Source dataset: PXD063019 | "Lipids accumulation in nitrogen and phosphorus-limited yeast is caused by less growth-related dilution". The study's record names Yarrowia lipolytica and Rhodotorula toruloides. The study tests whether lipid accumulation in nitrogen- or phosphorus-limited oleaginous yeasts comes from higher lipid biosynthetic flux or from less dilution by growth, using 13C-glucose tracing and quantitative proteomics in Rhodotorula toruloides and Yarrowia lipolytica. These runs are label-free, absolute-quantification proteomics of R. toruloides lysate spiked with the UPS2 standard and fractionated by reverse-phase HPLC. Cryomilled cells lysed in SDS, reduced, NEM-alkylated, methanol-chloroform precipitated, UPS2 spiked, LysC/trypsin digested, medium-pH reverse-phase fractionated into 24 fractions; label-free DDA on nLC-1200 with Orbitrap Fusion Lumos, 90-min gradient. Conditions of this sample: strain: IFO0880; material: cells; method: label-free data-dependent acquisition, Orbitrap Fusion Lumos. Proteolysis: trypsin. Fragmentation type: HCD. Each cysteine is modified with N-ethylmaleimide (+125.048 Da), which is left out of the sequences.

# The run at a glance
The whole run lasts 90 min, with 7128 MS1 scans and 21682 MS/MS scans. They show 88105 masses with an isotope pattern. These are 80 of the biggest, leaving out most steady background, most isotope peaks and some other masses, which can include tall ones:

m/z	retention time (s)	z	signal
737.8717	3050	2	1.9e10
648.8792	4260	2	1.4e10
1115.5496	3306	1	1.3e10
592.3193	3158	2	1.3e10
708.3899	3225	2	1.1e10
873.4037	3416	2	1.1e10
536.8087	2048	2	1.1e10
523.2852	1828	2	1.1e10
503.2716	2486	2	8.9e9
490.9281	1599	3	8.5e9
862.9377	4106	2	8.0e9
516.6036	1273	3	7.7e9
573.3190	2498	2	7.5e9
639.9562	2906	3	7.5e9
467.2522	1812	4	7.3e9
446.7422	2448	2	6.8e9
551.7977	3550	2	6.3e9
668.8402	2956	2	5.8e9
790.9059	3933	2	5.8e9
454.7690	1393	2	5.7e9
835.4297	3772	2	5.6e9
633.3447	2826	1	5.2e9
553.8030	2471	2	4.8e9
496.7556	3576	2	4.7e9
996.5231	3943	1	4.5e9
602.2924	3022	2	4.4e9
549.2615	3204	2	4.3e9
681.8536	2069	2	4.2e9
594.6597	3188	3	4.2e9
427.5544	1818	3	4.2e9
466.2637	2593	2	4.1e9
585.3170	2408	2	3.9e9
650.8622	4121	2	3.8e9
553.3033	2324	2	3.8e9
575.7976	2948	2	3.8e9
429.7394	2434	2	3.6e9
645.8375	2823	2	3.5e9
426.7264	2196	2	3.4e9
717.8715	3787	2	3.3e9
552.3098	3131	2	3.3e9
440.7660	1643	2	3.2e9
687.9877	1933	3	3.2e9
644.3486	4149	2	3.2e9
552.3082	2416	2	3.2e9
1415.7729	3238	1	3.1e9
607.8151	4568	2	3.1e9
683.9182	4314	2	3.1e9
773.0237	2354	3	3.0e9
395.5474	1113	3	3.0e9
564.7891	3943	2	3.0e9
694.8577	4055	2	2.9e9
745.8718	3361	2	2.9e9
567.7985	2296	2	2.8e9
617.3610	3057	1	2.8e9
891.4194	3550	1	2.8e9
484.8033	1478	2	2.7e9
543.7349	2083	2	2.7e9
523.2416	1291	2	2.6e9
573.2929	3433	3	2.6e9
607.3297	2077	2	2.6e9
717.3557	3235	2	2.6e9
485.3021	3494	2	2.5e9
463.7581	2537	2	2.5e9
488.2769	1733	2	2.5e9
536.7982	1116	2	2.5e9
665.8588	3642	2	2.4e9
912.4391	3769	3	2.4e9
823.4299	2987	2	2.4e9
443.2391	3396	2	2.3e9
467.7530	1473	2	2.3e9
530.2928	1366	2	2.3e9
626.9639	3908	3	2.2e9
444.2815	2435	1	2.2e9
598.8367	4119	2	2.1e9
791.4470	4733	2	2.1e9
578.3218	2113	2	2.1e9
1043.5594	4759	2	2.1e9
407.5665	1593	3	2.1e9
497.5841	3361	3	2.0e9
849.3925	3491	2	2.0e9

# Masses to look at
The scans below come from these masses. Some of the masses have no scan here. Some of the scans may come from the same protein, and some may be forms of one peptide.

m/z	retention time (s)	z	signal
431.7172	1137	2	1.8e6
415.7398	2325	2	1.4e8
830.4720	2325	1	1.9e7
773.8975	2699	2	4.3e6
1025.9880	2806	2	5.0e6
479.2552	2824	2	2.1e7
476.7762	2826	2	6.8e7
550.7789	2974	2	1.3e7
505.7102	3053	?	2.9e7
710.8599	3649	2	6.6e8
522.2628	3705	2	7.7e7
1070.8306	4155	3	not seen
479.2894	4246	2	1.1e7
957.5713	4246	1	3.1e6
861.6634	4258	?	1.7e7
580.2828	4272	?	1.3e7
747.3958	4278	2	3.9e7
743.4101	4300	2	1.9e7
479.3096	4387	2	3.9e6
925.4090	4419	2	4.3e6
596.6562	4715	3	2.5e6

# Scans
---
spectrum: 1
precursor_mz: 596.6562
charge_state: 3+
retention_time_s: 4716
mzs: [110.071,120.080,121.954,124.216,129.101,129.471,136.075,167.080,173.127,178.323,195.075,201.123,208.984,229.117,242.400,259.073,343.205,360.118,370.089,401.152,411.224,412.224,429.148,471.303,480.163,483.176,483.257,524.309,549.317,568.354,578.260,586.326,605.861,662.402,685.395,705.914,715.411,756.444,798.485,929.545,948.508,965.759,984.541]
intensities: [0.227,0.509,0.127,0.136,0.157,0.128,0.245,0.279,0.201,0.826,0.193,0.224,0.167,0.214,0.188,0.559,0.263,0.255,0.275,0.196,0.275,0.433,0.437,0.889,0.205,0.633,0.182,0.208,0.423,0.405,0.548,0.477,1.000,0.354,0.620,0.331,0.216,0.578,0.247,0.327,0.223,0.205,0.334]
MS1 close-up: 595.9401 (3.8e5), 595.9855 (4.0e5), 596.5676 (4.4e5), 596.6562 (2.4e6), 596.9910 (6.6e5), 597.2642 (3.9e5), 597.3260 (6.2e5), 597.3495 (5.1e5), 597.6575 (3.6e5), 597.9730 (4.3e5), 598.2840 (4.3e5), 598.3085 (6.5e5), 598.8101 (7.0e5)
Peak identities:
| m/z | ion |
|---|---|
| 471.303 | y4+ |
| 586.326 | y5+ +D |
| 685.395 | y6+ +V |
| 343.205 | y6++ |
| 798.485 | y7+ +L |
| 984.541 | y9+ +DA |
| 549.317 | y10++ +L |
| 605.861 | y11++ +L |
| 662.402 | y12++ +I |
| 705.914 | y13++ +S |
| 756.444 | y14++ +T |
| 578.260 | b5+ |
| 129.101 | y1-H2O+ |
| 259.073 | b2-H2O+ |
| 360.118 | b3-H2O+ |
| 173.127 | internal-SI-CO |
| 201.123 | internal-SI |
| 229.117 | internal-LD |
Putative IDs: {"EM(ox)TSILLDALVDPARK": "99%"}

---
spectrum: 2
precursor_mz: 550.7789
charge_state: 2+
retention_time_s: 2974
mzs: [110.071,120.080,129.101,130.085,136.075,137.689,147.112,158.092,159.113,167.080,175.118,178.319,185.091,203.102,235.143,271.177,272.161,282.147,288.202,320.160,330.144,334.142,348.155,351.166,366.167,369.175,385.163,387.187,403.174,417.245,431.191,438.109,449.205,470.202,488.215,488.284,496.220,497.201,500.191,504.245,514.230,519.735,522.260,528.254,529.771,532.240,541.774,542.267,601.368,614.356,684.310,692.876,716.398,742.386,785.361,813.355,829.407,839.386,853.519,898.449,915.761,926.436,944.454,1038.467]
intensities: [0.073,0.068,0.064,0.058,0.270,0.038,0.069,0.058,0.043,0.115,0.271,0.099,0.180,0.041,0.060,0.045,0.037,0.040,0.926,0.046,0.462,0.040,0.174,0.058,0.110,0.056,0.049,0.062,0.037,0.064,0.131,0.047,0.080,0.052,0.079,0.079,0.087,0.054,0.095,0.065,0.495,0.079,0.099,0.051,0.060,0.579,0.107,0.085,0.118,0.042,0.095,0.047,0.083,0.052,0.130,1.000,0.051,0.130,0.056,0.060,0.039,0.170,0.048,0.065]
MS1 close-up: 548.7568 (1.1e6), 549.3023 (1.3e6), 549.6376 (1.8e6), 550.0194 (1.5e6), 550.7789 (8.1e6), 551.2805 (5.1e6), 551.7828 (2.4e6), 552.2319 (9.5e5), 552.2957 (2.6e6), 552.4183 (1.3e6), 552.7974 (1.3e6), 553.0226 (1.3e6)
Peak identities:
| m/z | ion |
|---|---|
| 175.118 | y1+ +R |
| 288.202 | y2+ +L |
| 417.245 | y3+ +E |
| 488.284 | y4+ +A |
| 601.368 | y5+ +L |
| 716.398 | y6+ +D |
| 385.163 | b2+ +CR |
| 500.191 | b3+ +D |
| 684.310 | b5+ +LA |
| 813.355 | b6+ +E |
| 926.436 | b7+ +L |
| 158.092 | y1-NH3+ |
| 271.177 | y2-NH3+ |
| 334.142 | b5-NH3++ |
| 785.361 | a6+ |
| 898.449 | a7+ |
| 541.774 | prec-H2O++ |
| 542.267 | prec-NH3++ |
Putative IDs: {"CRDLAELR": "99%"}

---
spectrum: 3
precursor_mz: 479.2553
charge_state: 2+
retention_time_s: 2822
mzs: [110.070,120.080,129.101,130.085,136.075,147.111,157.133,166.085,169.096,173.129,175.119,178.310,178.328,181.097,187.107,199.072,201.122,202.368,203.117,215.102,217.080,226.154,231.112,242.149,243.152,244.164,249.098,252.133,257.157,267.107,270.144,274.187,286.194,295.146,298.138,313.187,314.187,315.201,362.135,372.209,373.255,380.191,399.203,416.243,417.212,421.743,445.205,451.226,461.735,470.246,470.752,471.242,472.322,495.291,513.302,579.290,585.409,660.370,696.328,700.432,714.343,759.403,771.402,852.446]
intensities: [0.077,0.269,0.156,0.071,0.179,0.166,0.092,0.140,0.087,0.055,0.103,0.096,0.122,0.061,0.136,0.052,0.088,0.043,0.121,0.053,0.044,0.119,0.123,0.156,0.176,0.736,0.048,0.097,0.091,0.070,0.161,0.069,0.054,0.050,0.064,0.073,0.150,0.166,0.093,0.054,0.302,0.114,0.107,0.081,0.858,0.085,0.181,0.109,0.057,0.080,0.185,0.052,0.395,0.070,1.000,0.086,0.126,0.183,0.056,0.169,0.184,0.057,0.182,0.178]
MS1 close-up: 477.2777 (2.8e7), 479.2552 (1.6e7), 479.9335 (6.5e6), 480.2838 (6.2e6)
Peak identities: -
Putative IDs: none found
Several fragments fit a peptide of similar m/z: EHIAQGTDIVVVR (3+, m/z 479.60): y1+ 175.119, b2+ 267.107, y2+ 274.187, y3+ 373.255, b3+ 380.191, b4+ 451.226, y4+ 472.322, b5+ 579.290, y5+ 585.409, y6+ 700.432

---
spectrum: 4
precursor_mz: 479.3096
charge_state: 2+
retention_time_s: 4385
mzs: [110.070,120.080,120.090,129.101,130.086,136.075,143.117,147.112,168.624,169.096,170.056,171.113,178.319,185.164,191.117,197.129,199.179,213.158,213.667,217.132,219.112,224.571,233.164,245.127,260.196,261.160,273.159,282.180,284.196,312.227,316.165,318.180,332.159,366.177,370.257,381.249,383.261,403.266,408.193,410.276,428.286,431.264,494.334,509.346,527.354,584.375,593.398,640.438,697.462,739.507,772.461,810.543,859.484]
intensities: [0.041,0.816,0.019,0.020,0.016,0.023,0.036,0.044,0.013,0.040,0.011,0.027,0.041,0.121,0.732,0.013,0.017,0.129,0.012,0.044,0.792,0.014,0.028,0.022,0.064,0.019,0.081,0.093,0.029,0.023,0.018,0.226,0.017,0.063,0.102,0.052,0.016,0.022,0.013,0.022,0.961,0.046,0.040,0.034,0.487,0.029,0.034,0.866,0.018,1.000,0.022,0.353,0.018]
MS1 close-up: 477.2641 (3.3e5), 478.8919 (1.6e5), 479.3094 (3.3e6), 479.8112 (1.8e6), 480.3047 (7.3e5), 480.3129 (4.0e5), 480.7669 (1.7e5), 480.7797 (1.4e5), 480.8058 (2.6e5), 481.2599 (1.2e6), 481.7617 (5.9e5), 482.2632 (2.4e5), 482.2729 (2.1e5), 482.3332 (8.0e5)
Peak identities:
| m/z | ion |
|---|---|
| 147.112 | y1+ +K |
| 260.196 | y2+ +L |
| 428.286 | y4+ +PA |
| 527.354 | y5+ +V |
| 640.438 | y6+ +L |
| 739.507 | y7+ +V |
| 370.257 | y7++ |
| 810.543 | y8+ +A |
| 219.112 | b2+ +FA |
| 318.180 | b3+ +V |
| 431.264 | b4+ +L |
| 129.101 | y1-H2O+ |
| 130.086 | y1-NH3+ |
| 410.276 | y4-H2O+ |
| 191.117 | a2+ |
| 143.117 | internal-AV-CO |
| 169.096 | internal-PA |
| 171.113 | internal-AV |
| 185.164 | internal-VL-CO |
| 197.129 | internal-VP |
| 213.158 | internal-VL |
| 282.180 | internal-PAL |
| 284.196 | internal-AVL |
| 312.227 | internal-VLV |
| 381.249 | internal-LVPA |
| 120.080 | immonium F |
Putative IDs: {"FAVLVPALK": "99%"}

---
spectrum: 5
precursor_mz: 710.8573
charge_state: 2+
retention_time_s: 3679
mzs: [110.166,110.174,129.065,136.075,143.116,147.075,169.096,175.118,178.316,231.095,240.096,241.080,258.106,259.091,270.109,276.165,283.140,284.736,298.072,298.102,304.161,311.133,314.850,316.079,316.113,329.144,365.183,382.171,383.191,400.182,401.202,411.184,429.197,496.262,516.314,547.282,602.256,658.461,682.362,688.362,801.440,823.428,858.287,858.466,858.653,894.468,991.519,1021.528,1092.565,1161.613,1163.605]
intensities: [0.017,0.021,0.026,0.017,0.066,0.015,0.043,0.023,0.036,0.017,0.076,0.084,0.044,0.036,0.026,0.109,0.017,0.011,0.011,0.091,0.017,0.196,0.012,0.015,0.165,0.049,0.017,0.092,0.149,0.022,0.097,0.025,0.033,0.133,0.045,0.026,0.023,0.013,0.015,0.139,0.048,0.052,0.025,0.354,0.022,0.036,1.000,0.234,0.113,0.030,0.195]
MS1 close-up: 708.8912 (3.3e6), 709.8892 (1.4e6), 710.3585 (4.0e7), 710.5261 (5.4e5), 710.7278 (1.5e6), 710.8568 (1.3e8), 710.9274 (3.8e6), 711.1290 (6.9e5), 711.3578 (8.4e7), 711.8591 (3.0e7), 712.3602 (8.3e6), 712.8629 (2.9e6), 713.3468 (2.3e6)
Peak identities:
| m/z | ion |
|---|---|
| 175.118 | y1+ +R |
| 304.161 | y2+ +E |
| 516.314 | y4+ +LV |
| 688.362 | y6+ +GD |
| 801.440 | y7+ +L |
| 858.466 | y8+ +G |
| 1021.528 | y9+ +Y |
| 1092.565 | y10+ +A |
| 1163.605 | y11+ +A |
| 258.106 | b2+ +EQ |
| 329.144 | b3+ +A |
| 400.182 | b4+ +A |
| 240.096 | b2-H2O+ |
| 241.080 | b2-NH3+ |
| 311.133 | b3-H2O+ |
| 382.171 | b4-H2O+ |
| 602.256 | b6-H2O+ |
| 136.075 | immonium Y |
Putative IDs: {"EQAAYGLGDLVER": "99%"}
Probable second peptide in the scan: EEGIPAIYGVDTR (2+, m/z 710.36): b2+ 259.091, y2+ 276.165, b3+ 316.113, b4+ 429.197, y5+ 547.282, y7+ 823.428, y8+ 894.468, y9+ 991.519

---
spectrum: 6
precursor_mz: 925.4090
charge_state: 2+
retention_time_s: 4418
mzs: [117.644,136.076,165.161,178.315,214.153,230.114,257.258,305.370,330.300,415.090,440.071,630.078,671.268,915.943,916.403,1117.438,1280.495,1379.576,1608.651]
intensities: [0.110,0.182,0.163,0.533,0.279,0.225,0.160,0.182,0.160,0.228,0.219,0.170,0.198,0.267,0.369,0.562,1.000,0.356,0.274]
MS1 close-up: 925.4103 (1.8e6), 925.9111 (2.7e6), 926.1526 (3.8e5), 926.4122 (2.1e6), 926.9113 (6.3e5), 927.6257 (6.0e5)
Peak identities:
| m/z | ion |
|---|---|
| 1117.438 | y8+ |
| 1280.495 | y9+ +Y |
| 1379.576 | y10+ +V |
| 1608.651 | y12+ +TQ |
| 214.153 | a2+ |
| 916.403 | prec-H2O++ |
| 230.114 | internal-TQ |
| 136.076 | immonium Y |
Putative IDs: {"QITQVYGFYDECMK": "90%"}

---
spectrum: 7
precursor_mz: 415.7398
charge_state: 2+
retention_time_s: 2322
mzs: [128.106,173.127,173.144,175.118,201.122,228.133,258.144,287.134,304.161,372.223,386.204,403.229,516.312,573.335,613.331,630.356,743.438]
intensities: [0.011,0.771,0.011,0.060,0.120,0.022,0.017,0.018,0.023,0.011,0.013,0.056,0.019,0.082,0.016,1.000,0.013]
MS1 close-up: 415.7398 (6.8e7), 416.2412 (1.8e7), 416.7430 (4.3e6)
Peak identities:
| m/z | ion |
|---|---|
| 175.118 | y1+ +R |
| 304.161 | y2+ +E |
| 403.229 | y3+ +V |
| 516.312 | y4+ +L |
| 573.335 | y5+ +G |
| 630.356 | y6+ +G |
| 743.438 | y7+ +L |
| 372.223 | y7++ |
| 201.122 | b2+ +SL |
| 258.144 | b3+ +G |
| 287.134 | y2-NH3+ |
| 386.204 | y3-NH3+ |
| 613.331 | y6-NH3+ |
| 173.127 | a2+ |
| 228.133 | internal-LGG |
Putative IDs: {"SLGGLVER": "99%"}

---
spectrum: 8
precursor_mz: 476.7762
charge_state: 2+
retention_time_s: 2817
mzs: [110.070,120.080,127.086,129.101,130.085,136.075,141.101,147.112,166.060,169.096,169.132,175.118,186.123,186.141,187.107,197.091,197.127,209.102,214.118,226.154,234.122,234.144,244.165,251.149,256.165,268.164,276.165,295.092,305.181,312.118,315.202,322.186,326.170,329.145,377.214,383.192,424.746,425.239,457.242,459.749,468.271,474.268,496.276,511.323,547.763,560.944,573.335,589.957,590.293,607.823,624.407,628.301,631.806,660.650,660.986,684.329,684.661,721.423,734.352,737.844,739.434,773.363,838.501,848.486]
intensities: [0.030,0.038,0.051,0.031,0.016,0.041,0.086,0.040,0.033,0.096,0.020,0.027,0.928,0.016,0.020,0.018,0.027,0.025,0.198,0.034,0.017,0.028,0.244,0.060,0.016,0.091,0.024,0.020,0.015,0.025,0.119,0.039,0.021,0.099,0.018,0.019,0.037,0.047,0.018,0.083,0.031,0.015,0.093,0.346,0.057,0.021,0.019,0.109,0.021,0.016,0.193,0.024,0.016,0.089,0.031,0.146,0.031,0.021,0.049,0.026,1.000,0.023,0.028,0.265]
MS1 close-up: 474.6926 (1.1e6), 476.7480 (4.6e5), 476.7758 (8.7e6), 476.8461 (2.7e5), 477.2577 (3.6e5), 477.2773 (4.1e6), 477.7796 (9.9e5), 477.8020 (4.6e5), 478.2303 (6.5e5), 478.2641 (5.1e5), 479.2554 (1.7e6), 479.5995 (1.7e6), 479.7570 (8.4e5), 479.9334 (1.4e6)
Peak identities:
| m/z | ion |
|---|---|
| 147.112 | y1+ +K |
| 244.165 | y2+ +P |
| 315.202 | y3+ +A |
| 511.323 | y5+ +PV |
| 256.165 | y5++ |
| 624.407 | y6+ +L |
| 739.434 | y7+ +D |
| 838.501 | y8+ +V |
| 214.118 | b2+ +NV |
| 329.145 | b3+ +D |
| 129.101 | y1-H2O+ |
| 130.085 | y1-NH3+ |
| 226.154 | y2-H2O+ |
| 721.423 | y7-H2O+ |
| 197.091 | b2-NH3+ |
| 312.118 | b3-NH3+ |
| 186.123 | a2+ |
| 141.101 | internal-AP-CO |
| 169.096 | internal-AP |
| 169.132 | internal-PV-CO |
| 197.127 | internal-PV |
| 268.164 | internal-PVA |
| 326.170 | internal-DLP |
| 425.239 | internal-VDLP |
Putative IDs: {"NVDLPVAPK": "99%"}

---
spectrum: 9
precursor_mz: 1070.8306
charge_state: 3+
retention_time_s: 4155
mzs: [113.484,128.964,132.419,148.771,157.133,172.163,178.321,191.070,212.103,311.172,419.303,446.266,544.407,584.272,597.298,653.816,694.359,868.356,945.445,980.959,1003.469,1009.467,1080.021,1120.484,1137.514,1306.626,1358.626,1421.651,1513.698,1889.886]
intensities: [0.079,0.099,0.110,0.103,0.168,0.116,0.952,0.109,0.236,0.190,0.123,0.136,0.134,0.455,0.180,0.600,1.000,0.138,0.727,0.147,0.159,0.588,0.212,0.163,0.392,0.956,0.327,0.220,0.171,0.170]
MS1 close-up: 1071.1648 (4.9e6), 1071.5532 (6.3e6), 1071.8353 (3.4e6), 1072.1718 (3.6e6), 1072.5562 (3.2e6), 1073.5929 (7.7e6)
Peak identities:
| m/z | ion |
|---|---|
| 597.298 | y5+ |
| 694.359 | y6+ +P |
| 1306.626 | y11+ |
| 653.816 | y11++ |
| 1421.651 | y12+ +D |
| 1889.886 | y17+ |
| 945.445 | y17++ |
| 980.959 | y18++ +A |
| 1080.021 | y20++ +PT |
| 1358.626 | y24++ |
| 1513.698 | y27++ +PNV |
| 1009.467 | y27+++ |
| 157.133 | a2+ |
| 212.103 | internal-PN |
| 311.172 | internal-PNV |
| 584.272 | internal-PSGNLD |
Putative IDs: {"ALPNVNTCNPTAPSGNLDPSCSLPPTHDK": "90%"}

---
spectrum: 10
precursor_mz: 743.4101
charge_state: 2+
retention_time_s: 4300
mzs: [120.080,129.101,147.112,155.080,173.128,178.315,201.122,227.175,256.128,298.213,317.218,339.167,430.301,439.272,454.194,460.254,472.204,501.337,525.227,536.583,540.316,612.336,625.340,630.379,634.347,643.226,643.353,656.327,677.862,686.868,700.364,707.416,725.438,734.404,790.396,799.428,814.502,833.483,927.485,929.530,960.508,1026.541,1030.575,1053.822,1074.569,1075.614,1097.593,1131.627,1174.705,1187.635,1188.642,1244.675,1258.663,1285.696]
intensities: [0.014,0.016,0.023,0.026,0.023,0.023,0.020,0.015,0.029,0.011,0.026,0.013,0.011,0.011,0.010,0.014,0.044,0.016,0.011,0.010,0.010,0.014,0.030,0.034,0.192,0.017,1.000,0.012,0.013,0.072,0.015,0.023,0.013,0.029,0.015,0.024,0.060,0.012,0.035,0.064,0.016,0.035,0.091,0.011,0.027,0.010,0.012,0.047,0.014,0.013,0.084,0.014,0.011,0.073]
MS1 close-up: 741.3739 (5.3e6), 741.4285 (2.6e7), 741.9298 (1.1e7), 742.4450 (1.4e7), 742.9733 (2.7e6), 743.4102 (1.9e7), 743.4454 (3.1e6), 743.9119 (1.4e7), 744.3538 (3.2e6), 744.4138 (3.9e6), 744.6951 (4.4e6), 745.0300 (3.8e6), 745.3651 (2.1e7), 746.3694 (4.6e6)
Peak identities:
| m/z | ion |
|---|---|
| 147.112 | y1+ +K |
| 317.218 | y3+ +GL |
| 430.301 | y4+ +L |
| 501.337 | y5+ +A |
| 630.379 | y6+ +E |
| 814.502 | y8+ +AI |
| 929.530 | y9+ +D |
| 1030.575 | y10+ +T |
| 1131.627 | y11+ +T |
| 1188.642 | y12+ +G |
| 1285.696 | y13+ +P |
| 643.353 | y13++ |
| 686.868 | y14++ +S |
| 201.122 | b2+ +LS |
| 129.101 | y1-H2O+ |
| 634.347 | y13-H2O++ |
| 677.862 | y14-H2O++ |
| 173.128 | a2+ |
| 734.404 | prec-H2O++ |
| 155.080 | internal-PG |
| 256.128 | internal-PGT |
| 472.204 | internal-PGTTD |
Putative IDs: {"LSPGTTDAIEALGLK": "99%"}

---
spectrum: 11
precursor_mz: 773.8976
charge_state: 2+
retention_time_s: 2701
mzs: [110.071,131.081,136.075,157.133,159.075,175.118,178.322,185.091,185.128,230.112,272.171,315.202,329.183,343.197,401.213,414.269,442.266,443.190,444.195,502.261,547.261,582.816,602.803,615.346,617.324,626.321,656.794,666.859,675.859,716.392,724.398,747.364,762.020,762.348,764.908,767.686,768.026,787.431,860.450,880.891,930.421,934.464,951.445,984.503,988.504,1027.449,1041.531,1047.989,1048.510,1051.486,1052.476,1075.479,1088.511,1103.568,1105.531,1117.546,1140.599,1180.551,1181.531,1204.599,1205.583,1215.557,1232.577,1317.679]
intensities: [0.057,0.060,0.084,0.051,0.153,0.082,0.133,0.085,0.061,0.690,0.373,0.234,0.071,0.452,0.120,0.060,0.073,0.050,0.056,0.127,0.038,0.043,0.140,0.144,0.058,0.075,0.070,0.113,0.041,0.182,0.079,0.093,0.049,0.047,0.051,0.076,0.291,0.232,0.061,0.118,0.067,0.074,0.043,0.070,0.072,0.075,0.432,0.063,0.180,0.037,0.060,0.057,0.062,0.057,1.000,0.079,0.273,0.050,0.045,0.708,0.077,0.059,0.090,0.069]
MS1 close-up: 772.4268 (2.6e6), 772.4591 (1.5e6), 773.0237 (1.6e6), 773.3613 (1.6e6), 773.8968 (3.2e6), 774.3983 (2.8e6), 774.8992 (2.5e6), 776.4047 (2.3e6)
Peak identities:
| m/z | ion |
|---|---|
| 175.118 | y1+ +R |
| 272.171 | y2+ +P |
| 401.213 | y3+ +E |
| 502.261 | y4+ +T |
| 615.346 | y5+ +L |
| 716.392 | y6+ +T |
| 787.431 | y7+ +A |
| 934.464 | y8+ +M(ox) |
| 1048.510 | y9+ +N |
| 1105.531 | y10+ +G |
| 1204.599 | y11+ +V |
| 602.803 | y11++ |
| 1317.679 | y12+ +I |
| 159.075 | b2+ +SA |
| 230.112 | b3+ +A |
| 343.197 | b4+ +I |
| 442.266 | b5+ +V |
| 984.503 | y9-CH4SO+ |
| 1041.531 | y10-CH4SO+ |
| 1088.511 | y10-NH3+ |
| 1140.599 | y11-CH4SO+ |
| 131.081 | a2+ |
| 315.202 | a4+ |
| 414.269 | a5+ |
| 157.133 | internal-AI-CO |
| 185.128 | internal-AI |
Putative IDs: {"SAAIVGNM(ox)ATLTEPR": "99%"}

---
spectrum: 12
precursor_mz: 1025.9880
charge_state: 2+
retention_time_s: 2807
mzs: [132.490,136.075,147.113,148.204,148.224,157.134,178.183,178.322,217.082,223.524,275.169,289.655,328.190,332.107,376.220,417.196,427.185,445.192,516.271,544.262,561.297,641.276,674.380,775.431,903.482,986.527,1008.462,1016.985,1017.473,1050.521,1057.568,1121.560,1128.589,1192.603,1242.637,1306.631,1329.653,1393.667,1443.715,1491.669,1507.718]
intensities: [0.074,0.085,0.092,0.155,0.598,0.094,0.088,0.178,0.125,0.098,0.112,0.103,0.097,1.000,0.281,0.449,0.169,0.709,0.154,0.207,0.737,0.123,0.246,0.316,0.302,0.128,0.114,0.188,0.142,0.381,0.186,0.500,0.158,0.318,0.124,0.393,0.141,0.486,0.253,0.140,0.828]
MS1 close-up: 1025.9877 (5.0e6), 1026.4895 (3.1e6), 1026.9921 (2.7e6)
Peak identities:
| m/z | ion |
|---|---|
| 147.113 | y1+ +K |
| 275.169 | y3+ +GA |
| 376.220 | y4+ +T |
| 561.297 | y6+ +GQ |
| 674.380 | y7+ +L |
| 775.431 | y8+ +T |
| 903.482 | y9+ +Q |
| 1050.521 | y10+ +M(ox) |
| 1121.560 | y11+ +A |
| 1192.603 | y12+ +A |
| 1306.631 | y13+ +N |
| 1393.667 | y14+ +S |
| 1507.718 | y15+ +N |
| 217.082 | b2+ +TD |
| 332.107 | b3+ +D |
| 445.192 | b4+ +L |
| 544.262 | b5+ +V |
| 986.527 | y10-CH4SO+ |
| 1242.637 | y13-CH4SO+ |
| 1443.715 | y15-CH4SO+ |
| 427.185 | b4-H2O+ |
| 641.276 | b6-NH3+ |
| 417.196 | a4+ |
| 1016.985 | prec-H2O++ |
| 1017.473 | prec-NH3++ |
Putative IDs: {"TDDLVNSNAAM(ox)QTLGQTGAK": "99%"}

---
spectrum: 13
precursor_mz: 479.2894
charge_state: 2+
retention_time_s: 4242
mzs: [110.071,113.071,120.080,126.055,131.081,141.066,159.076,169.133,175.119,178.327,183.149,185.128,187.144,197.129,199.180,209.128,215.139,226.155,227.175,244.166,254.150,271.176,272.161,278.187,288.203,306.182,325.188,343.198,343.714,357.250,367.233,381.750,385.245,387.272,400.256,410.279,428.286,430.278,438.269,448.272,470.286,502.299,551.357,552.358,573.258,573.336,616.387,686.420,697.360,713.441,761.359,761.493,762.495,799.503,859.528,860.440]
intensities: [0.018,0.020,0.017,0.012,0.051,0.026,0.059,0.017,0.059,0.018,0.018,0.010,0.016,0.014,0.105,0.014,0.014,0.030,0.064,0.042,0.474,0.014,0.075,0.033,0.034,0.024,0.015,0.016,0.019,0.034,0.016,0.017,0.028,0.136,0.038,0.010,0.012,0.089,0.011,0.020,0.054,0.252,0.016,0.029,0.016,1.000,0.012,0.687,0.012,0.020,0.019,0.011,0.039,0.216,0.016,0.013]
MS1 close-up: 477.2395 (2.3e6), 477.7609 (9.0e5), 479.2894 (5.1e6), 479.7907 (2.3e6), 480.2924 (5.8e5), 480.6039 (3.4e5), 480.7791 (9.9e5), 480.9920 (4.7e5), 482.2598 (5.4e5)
Peak identities:
| m/z | ion |
|---|---|
| 175.119 | y1+ +R |
| 288.203 | y2+ +L |
| 387.272 | y3+ +V |
| 502.299 | y4+ +D |
| 573.336 | y5+ +A |
| 686.420 | y6+ +L |
| 343.714 | y6++ |
| 799.503 | y7+ +L |
| 400.256 | y7++ |
| 159.076 | b2+ +GT |
| 272.161 | b3+ +L |
| 385.245 | b4+ +L |
| 271.176 | y2-NH3+ |
| 141.066 | b2-H2O+ |
| 254.150 | b3-H2O+ |
| 367.233 | b4-H2O+ |
| 438.269 | b5-H2O+ |
| 131.081 | a2+ |
| 244.166 | a3+ |
| 357.250 | a4+ |
| 470.286 | prec-H2O++ |
| 185.128 | internal-LA |
| 187.144 | internal-TL-CO |
| 197.129 | internal-TL-H2O |
| 199.180 | internal-LL-CO |
| 215.139 | internal-TL |
| 227.175 | internal-LL |
Putative IDs: {"GTLLADVLR": "99%"}

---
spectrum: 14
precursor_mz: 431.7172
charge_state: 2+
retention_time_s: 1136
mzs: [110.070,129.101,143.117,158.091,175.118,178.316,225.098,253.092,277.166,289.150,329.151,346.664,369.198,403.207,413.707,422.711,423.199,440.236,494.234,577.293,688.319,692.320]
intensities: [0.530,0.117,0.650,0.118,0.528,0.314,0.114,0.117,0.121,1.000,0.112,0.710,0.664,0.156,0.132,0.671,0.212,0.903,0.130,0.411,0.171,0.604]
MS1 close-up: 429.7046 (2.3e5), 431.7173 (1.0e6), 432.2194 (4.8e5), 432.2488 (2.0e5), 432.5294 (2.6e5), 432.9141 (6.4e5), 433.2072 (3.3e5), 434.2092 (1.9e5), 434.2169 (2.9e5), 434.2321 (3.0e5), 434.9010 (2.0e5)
Peak identities:
| m/z | ion |
|---|---|
| 175.118 | y1+ +R |
| 369.198 | y3+ +GH |
| 440.236 | y4+ +A |
| 577.293 | y5+ +H |
| 289.150 | y5++ |
| 692.320 | y6+ +D |
| 346.664 | y6++ |
| 403.207 | y7++ +L |
| 423.199 | b4+ |
| 494.234 | b5+ +A |
| 688.319 | b7+ +GH |
| 158.091 | y1-NH3+ |
| 143.117 | a2+ |
| 422.711 | prec-H2O++ |
| 225.098 | internal-DH-CO |
| 253.092 | internal-DH |
| 110.070 | immonium H |
Putative IDs: {"GLDHAGHR": "99%"}

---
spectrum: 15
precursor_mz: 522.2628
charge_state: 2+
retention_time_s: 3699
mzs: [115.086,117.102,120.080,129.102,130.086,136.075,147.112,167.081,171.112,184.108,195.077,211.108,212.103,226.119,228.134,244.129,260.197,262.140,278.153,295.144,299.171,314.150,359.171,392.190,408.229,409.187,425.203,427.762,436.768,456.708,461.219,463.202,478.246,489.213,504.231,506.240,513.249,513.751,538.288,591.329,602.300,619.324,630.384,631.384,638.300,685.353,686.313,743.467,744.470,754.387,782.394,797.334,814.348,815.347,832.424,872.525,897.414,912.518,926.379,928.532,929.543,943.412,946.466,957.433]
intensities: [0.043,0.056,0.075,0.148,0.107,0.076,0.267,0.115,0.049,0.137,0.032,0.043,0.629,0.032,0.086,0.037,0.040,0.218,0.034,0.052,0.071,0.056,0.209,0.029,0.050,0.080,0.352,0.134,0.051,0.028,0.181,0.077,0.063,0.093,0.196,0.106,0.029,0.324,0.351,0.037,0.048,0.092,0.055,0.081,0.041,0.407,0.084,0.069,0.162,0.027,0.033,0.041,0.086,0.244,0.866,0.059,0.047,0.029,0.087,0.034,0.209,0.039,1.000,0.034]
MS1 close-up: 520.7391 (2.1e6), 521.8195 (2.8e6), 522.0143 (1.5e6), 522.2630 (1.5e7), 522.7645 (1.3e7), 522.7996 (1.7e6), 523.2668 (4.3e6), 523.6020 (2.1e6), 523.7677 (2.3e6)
Peak identities:
| m/z | ion |
|---|---|
| 147.112 | y1+ +K |
| 262.140 | y2+ +D |
| 425.203 | y3+ +Y |
| 538.288 | y4+ +L |
| 685.353 | y5+ +F |
| 832.424 | y6+ +F |
| 946.466 | y7+ +N |
| 212.103 | b2+ +PN |
| 359.171 | b3+ +F |
| 506.240 | b4+ +F |
| 619.324 | b5+ +L |
| 782.394 | b6+ +Y |
| 897.414 | b7+ +D |
| 129.102 | y1-H2O+ |
| 130.086 | y1-NH3+ |
| 244.129 | y2-H2O+ |
| 195.077 | b2-NH3+ |
| 489.213 | b4-NH3+ |
| 602.300 | b5-NH3+ |
| 184.108 | a2+ |
| 478.246 | a4+ |
| 591.329 | a5+ |
| 754.387 | a6+ |
| 513.751 | prec-NH3++ |
| 295.144 | internal-FF |
| 408.229 | internal-FFL |
| 409.187 | internal-NFF |
| 120.080 | immonium F |
| 136.075 | immonium Y |
Putative IDs: {"PNFFLYDK": "99%"}

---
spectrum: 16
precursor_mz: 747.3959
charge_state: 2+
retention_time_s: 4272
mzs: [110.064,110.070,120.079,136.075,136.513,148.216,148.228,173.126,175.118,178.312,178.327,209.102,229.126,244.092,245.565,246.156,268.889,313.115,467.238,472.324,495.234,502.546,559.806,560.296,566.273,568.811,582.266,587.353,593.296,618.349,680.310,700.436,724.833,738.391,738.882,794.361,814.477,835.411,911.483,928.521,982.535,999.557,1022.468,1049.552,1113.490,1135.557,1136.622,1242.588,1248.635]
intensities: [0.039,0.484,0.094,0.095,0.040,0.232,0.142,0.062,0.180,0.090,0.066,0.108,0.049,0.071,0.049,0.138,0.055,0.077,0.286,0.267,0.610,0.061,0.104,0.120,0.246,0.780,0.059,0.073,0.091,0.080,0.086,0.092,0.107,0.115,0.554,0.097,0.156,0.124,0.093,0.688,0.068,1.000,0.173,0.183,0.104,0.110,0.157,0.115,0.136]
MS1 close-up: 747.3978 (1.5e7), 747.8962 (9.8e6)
Peak identities:
| m/z | ion |
|---|---|
| 175.118 | y1+ +R |
| 246.156 | y2+ +A |
| 472.324 | y4+ +LI |
| 587.353 | y5+ +D |
| 700.436 | y6+ +L |
| 814.477 | y7+ +N |
| 928.521 | y8+ +N |
| 999.557 | y9+ +A |
| 1136.622 | y10+ +H |
| 568.811 | y10++ |
| 618.349 | y11++ +V |
| 495.234 | b4+ |
| 566.273 | b5+ +A |
| 680.310 | b6+ +N |
| 794.361 | b7+ +N |
| 1022.468 | b9+ +LD |
| 1135.557 | b10+ +L |
| 1248.635 | b11+ +I |
| 229.126 | y2-NH3+ |
| 911.483 | y8-NH3+ |
| 982.535 | y9-NH3+ |
| 559.806 | y10-H2O++ |
| 560.296 | y10-NH3++ |
| 467.238 | a4+ |
| 738.391 | prec-H2O++ |
| 738.882 | prec-NH3++ |
| 209.102 | internal-HA |
| 110.070 | immonium H |
| 120.079 | immonium F |
Putative IDs: {"(pyro)-QFVHANNLDLIAR": "99%"}

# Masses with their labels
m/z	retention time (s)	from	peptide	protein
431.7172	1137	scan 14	GLDHAGHR	FGENESH: predicted gene_2.465 protein (A0A0K3CA79)
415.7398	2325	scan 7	SLGGLVER	eIF-2-alpha kinase activator GCN1 (A0A0K3C738)
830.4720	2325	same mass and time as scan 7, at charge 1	SLGGLVER	eIF-2-alpha kinase activator GCN1 (A0A0K3C738)
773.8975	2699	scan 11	SAAIVGNM(ox)ATLTEPR	eIF-2-alpha kinase activator GCN1 (A0A0K3C738)
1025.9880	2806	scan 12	TDDLVNSNAAM(ox)QTLGQTGAK	eIF-2-alpha kinase activator GCN1 (A0A0K3C738)
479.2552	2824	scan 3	not assigned	-
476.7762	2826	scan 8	NVDLPVAPK	FGENESH: predicted gene_2.465 protein (A0A0K3CA79)
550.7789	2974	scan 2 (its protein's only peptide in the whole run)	CRDLAELR	Ribonuclease E inhibitor RraA/Dimethylmenaquinone methyltransferase domain containing protein (A0A511KMX6) (rests on one peptide)
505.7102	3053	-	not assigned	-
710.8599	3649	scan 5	EQAAYGLGDLVER	eIF-2-alpha kinase activator GCN1 (A0A0K3C738)
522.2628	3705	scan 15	PNFFLYDK	eIF-2-alpha kinase activator GCN1 (A0A0K3C738)
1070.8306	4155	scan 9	ALPNVNTCNPTAPSGNLDPSCSLPPTHDK	FGENESH: predicted gene_2.465 protein (A0A0K3CA79)
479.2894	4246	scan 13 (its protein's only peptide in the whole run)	GTLLADVLR	Protein arginine methyltransferase NDUFAF7 (A0A0K3C3Q9) (rests on one peptide)
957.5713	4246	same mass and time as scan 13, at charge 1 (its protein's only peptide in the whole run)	GTLLADVLR	Protein arginine methyltransferase NDUFAF7 (A0A0K3C3Q9) (rests on one peptide)
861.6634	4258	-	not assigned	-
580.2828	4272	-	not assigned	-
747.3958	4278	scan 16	(pyro)-QFVHANNLDLIAR	Serine/threonine-protein phosphatase (A0A061AG42)
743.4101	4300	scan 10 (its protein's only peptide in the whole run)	LSPGTTDAIEALGLK	Armadillo-type fold (A0A0K3CP17) (rests on one peptide)
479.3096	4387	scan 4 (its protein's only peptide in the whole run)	FAVLVPALK	ATP-dependent DNA helicase (A0A2T0ADK1) (rests on one peptide)
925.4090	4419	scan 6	QITQVYGFYDECMK	Serine/threonine-protein phosphatase (A0A061AG42)
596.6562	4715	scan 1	EM(ox)TSILLDALVDPARK	eIF-2-alpha kinase activator GCN1 (A0A0K3C738)

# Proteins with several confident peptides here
- Scans 1, 5, 7, 11, 12 and 15: 6 peptides of eIF-2-alpha kinase activator GCN1 (FGENESH: predicted gene_2.539, A0A0K3C738). These scans cover residues 540-567, 1586-1601, 1645-1659, 1690-1697 and 2296-2308 of its 2569 residues.
- Scans 6 and 16: 2 peptides of Serine/threonine-protein phosphatase (RHTO0S_02e02872g, A0A061AG42). These scans cover residues 117-130 and 222-234 of its 307 residues.
- Scans 8, 9 and 14: 3 peptides of FGENESH: predicted gene_2.465 protein (FGENESH: predicted gene_2.465, A0A0K3CA79). These scans cover residues 76-104, 271-278 and 427-435 of its 1129 residues.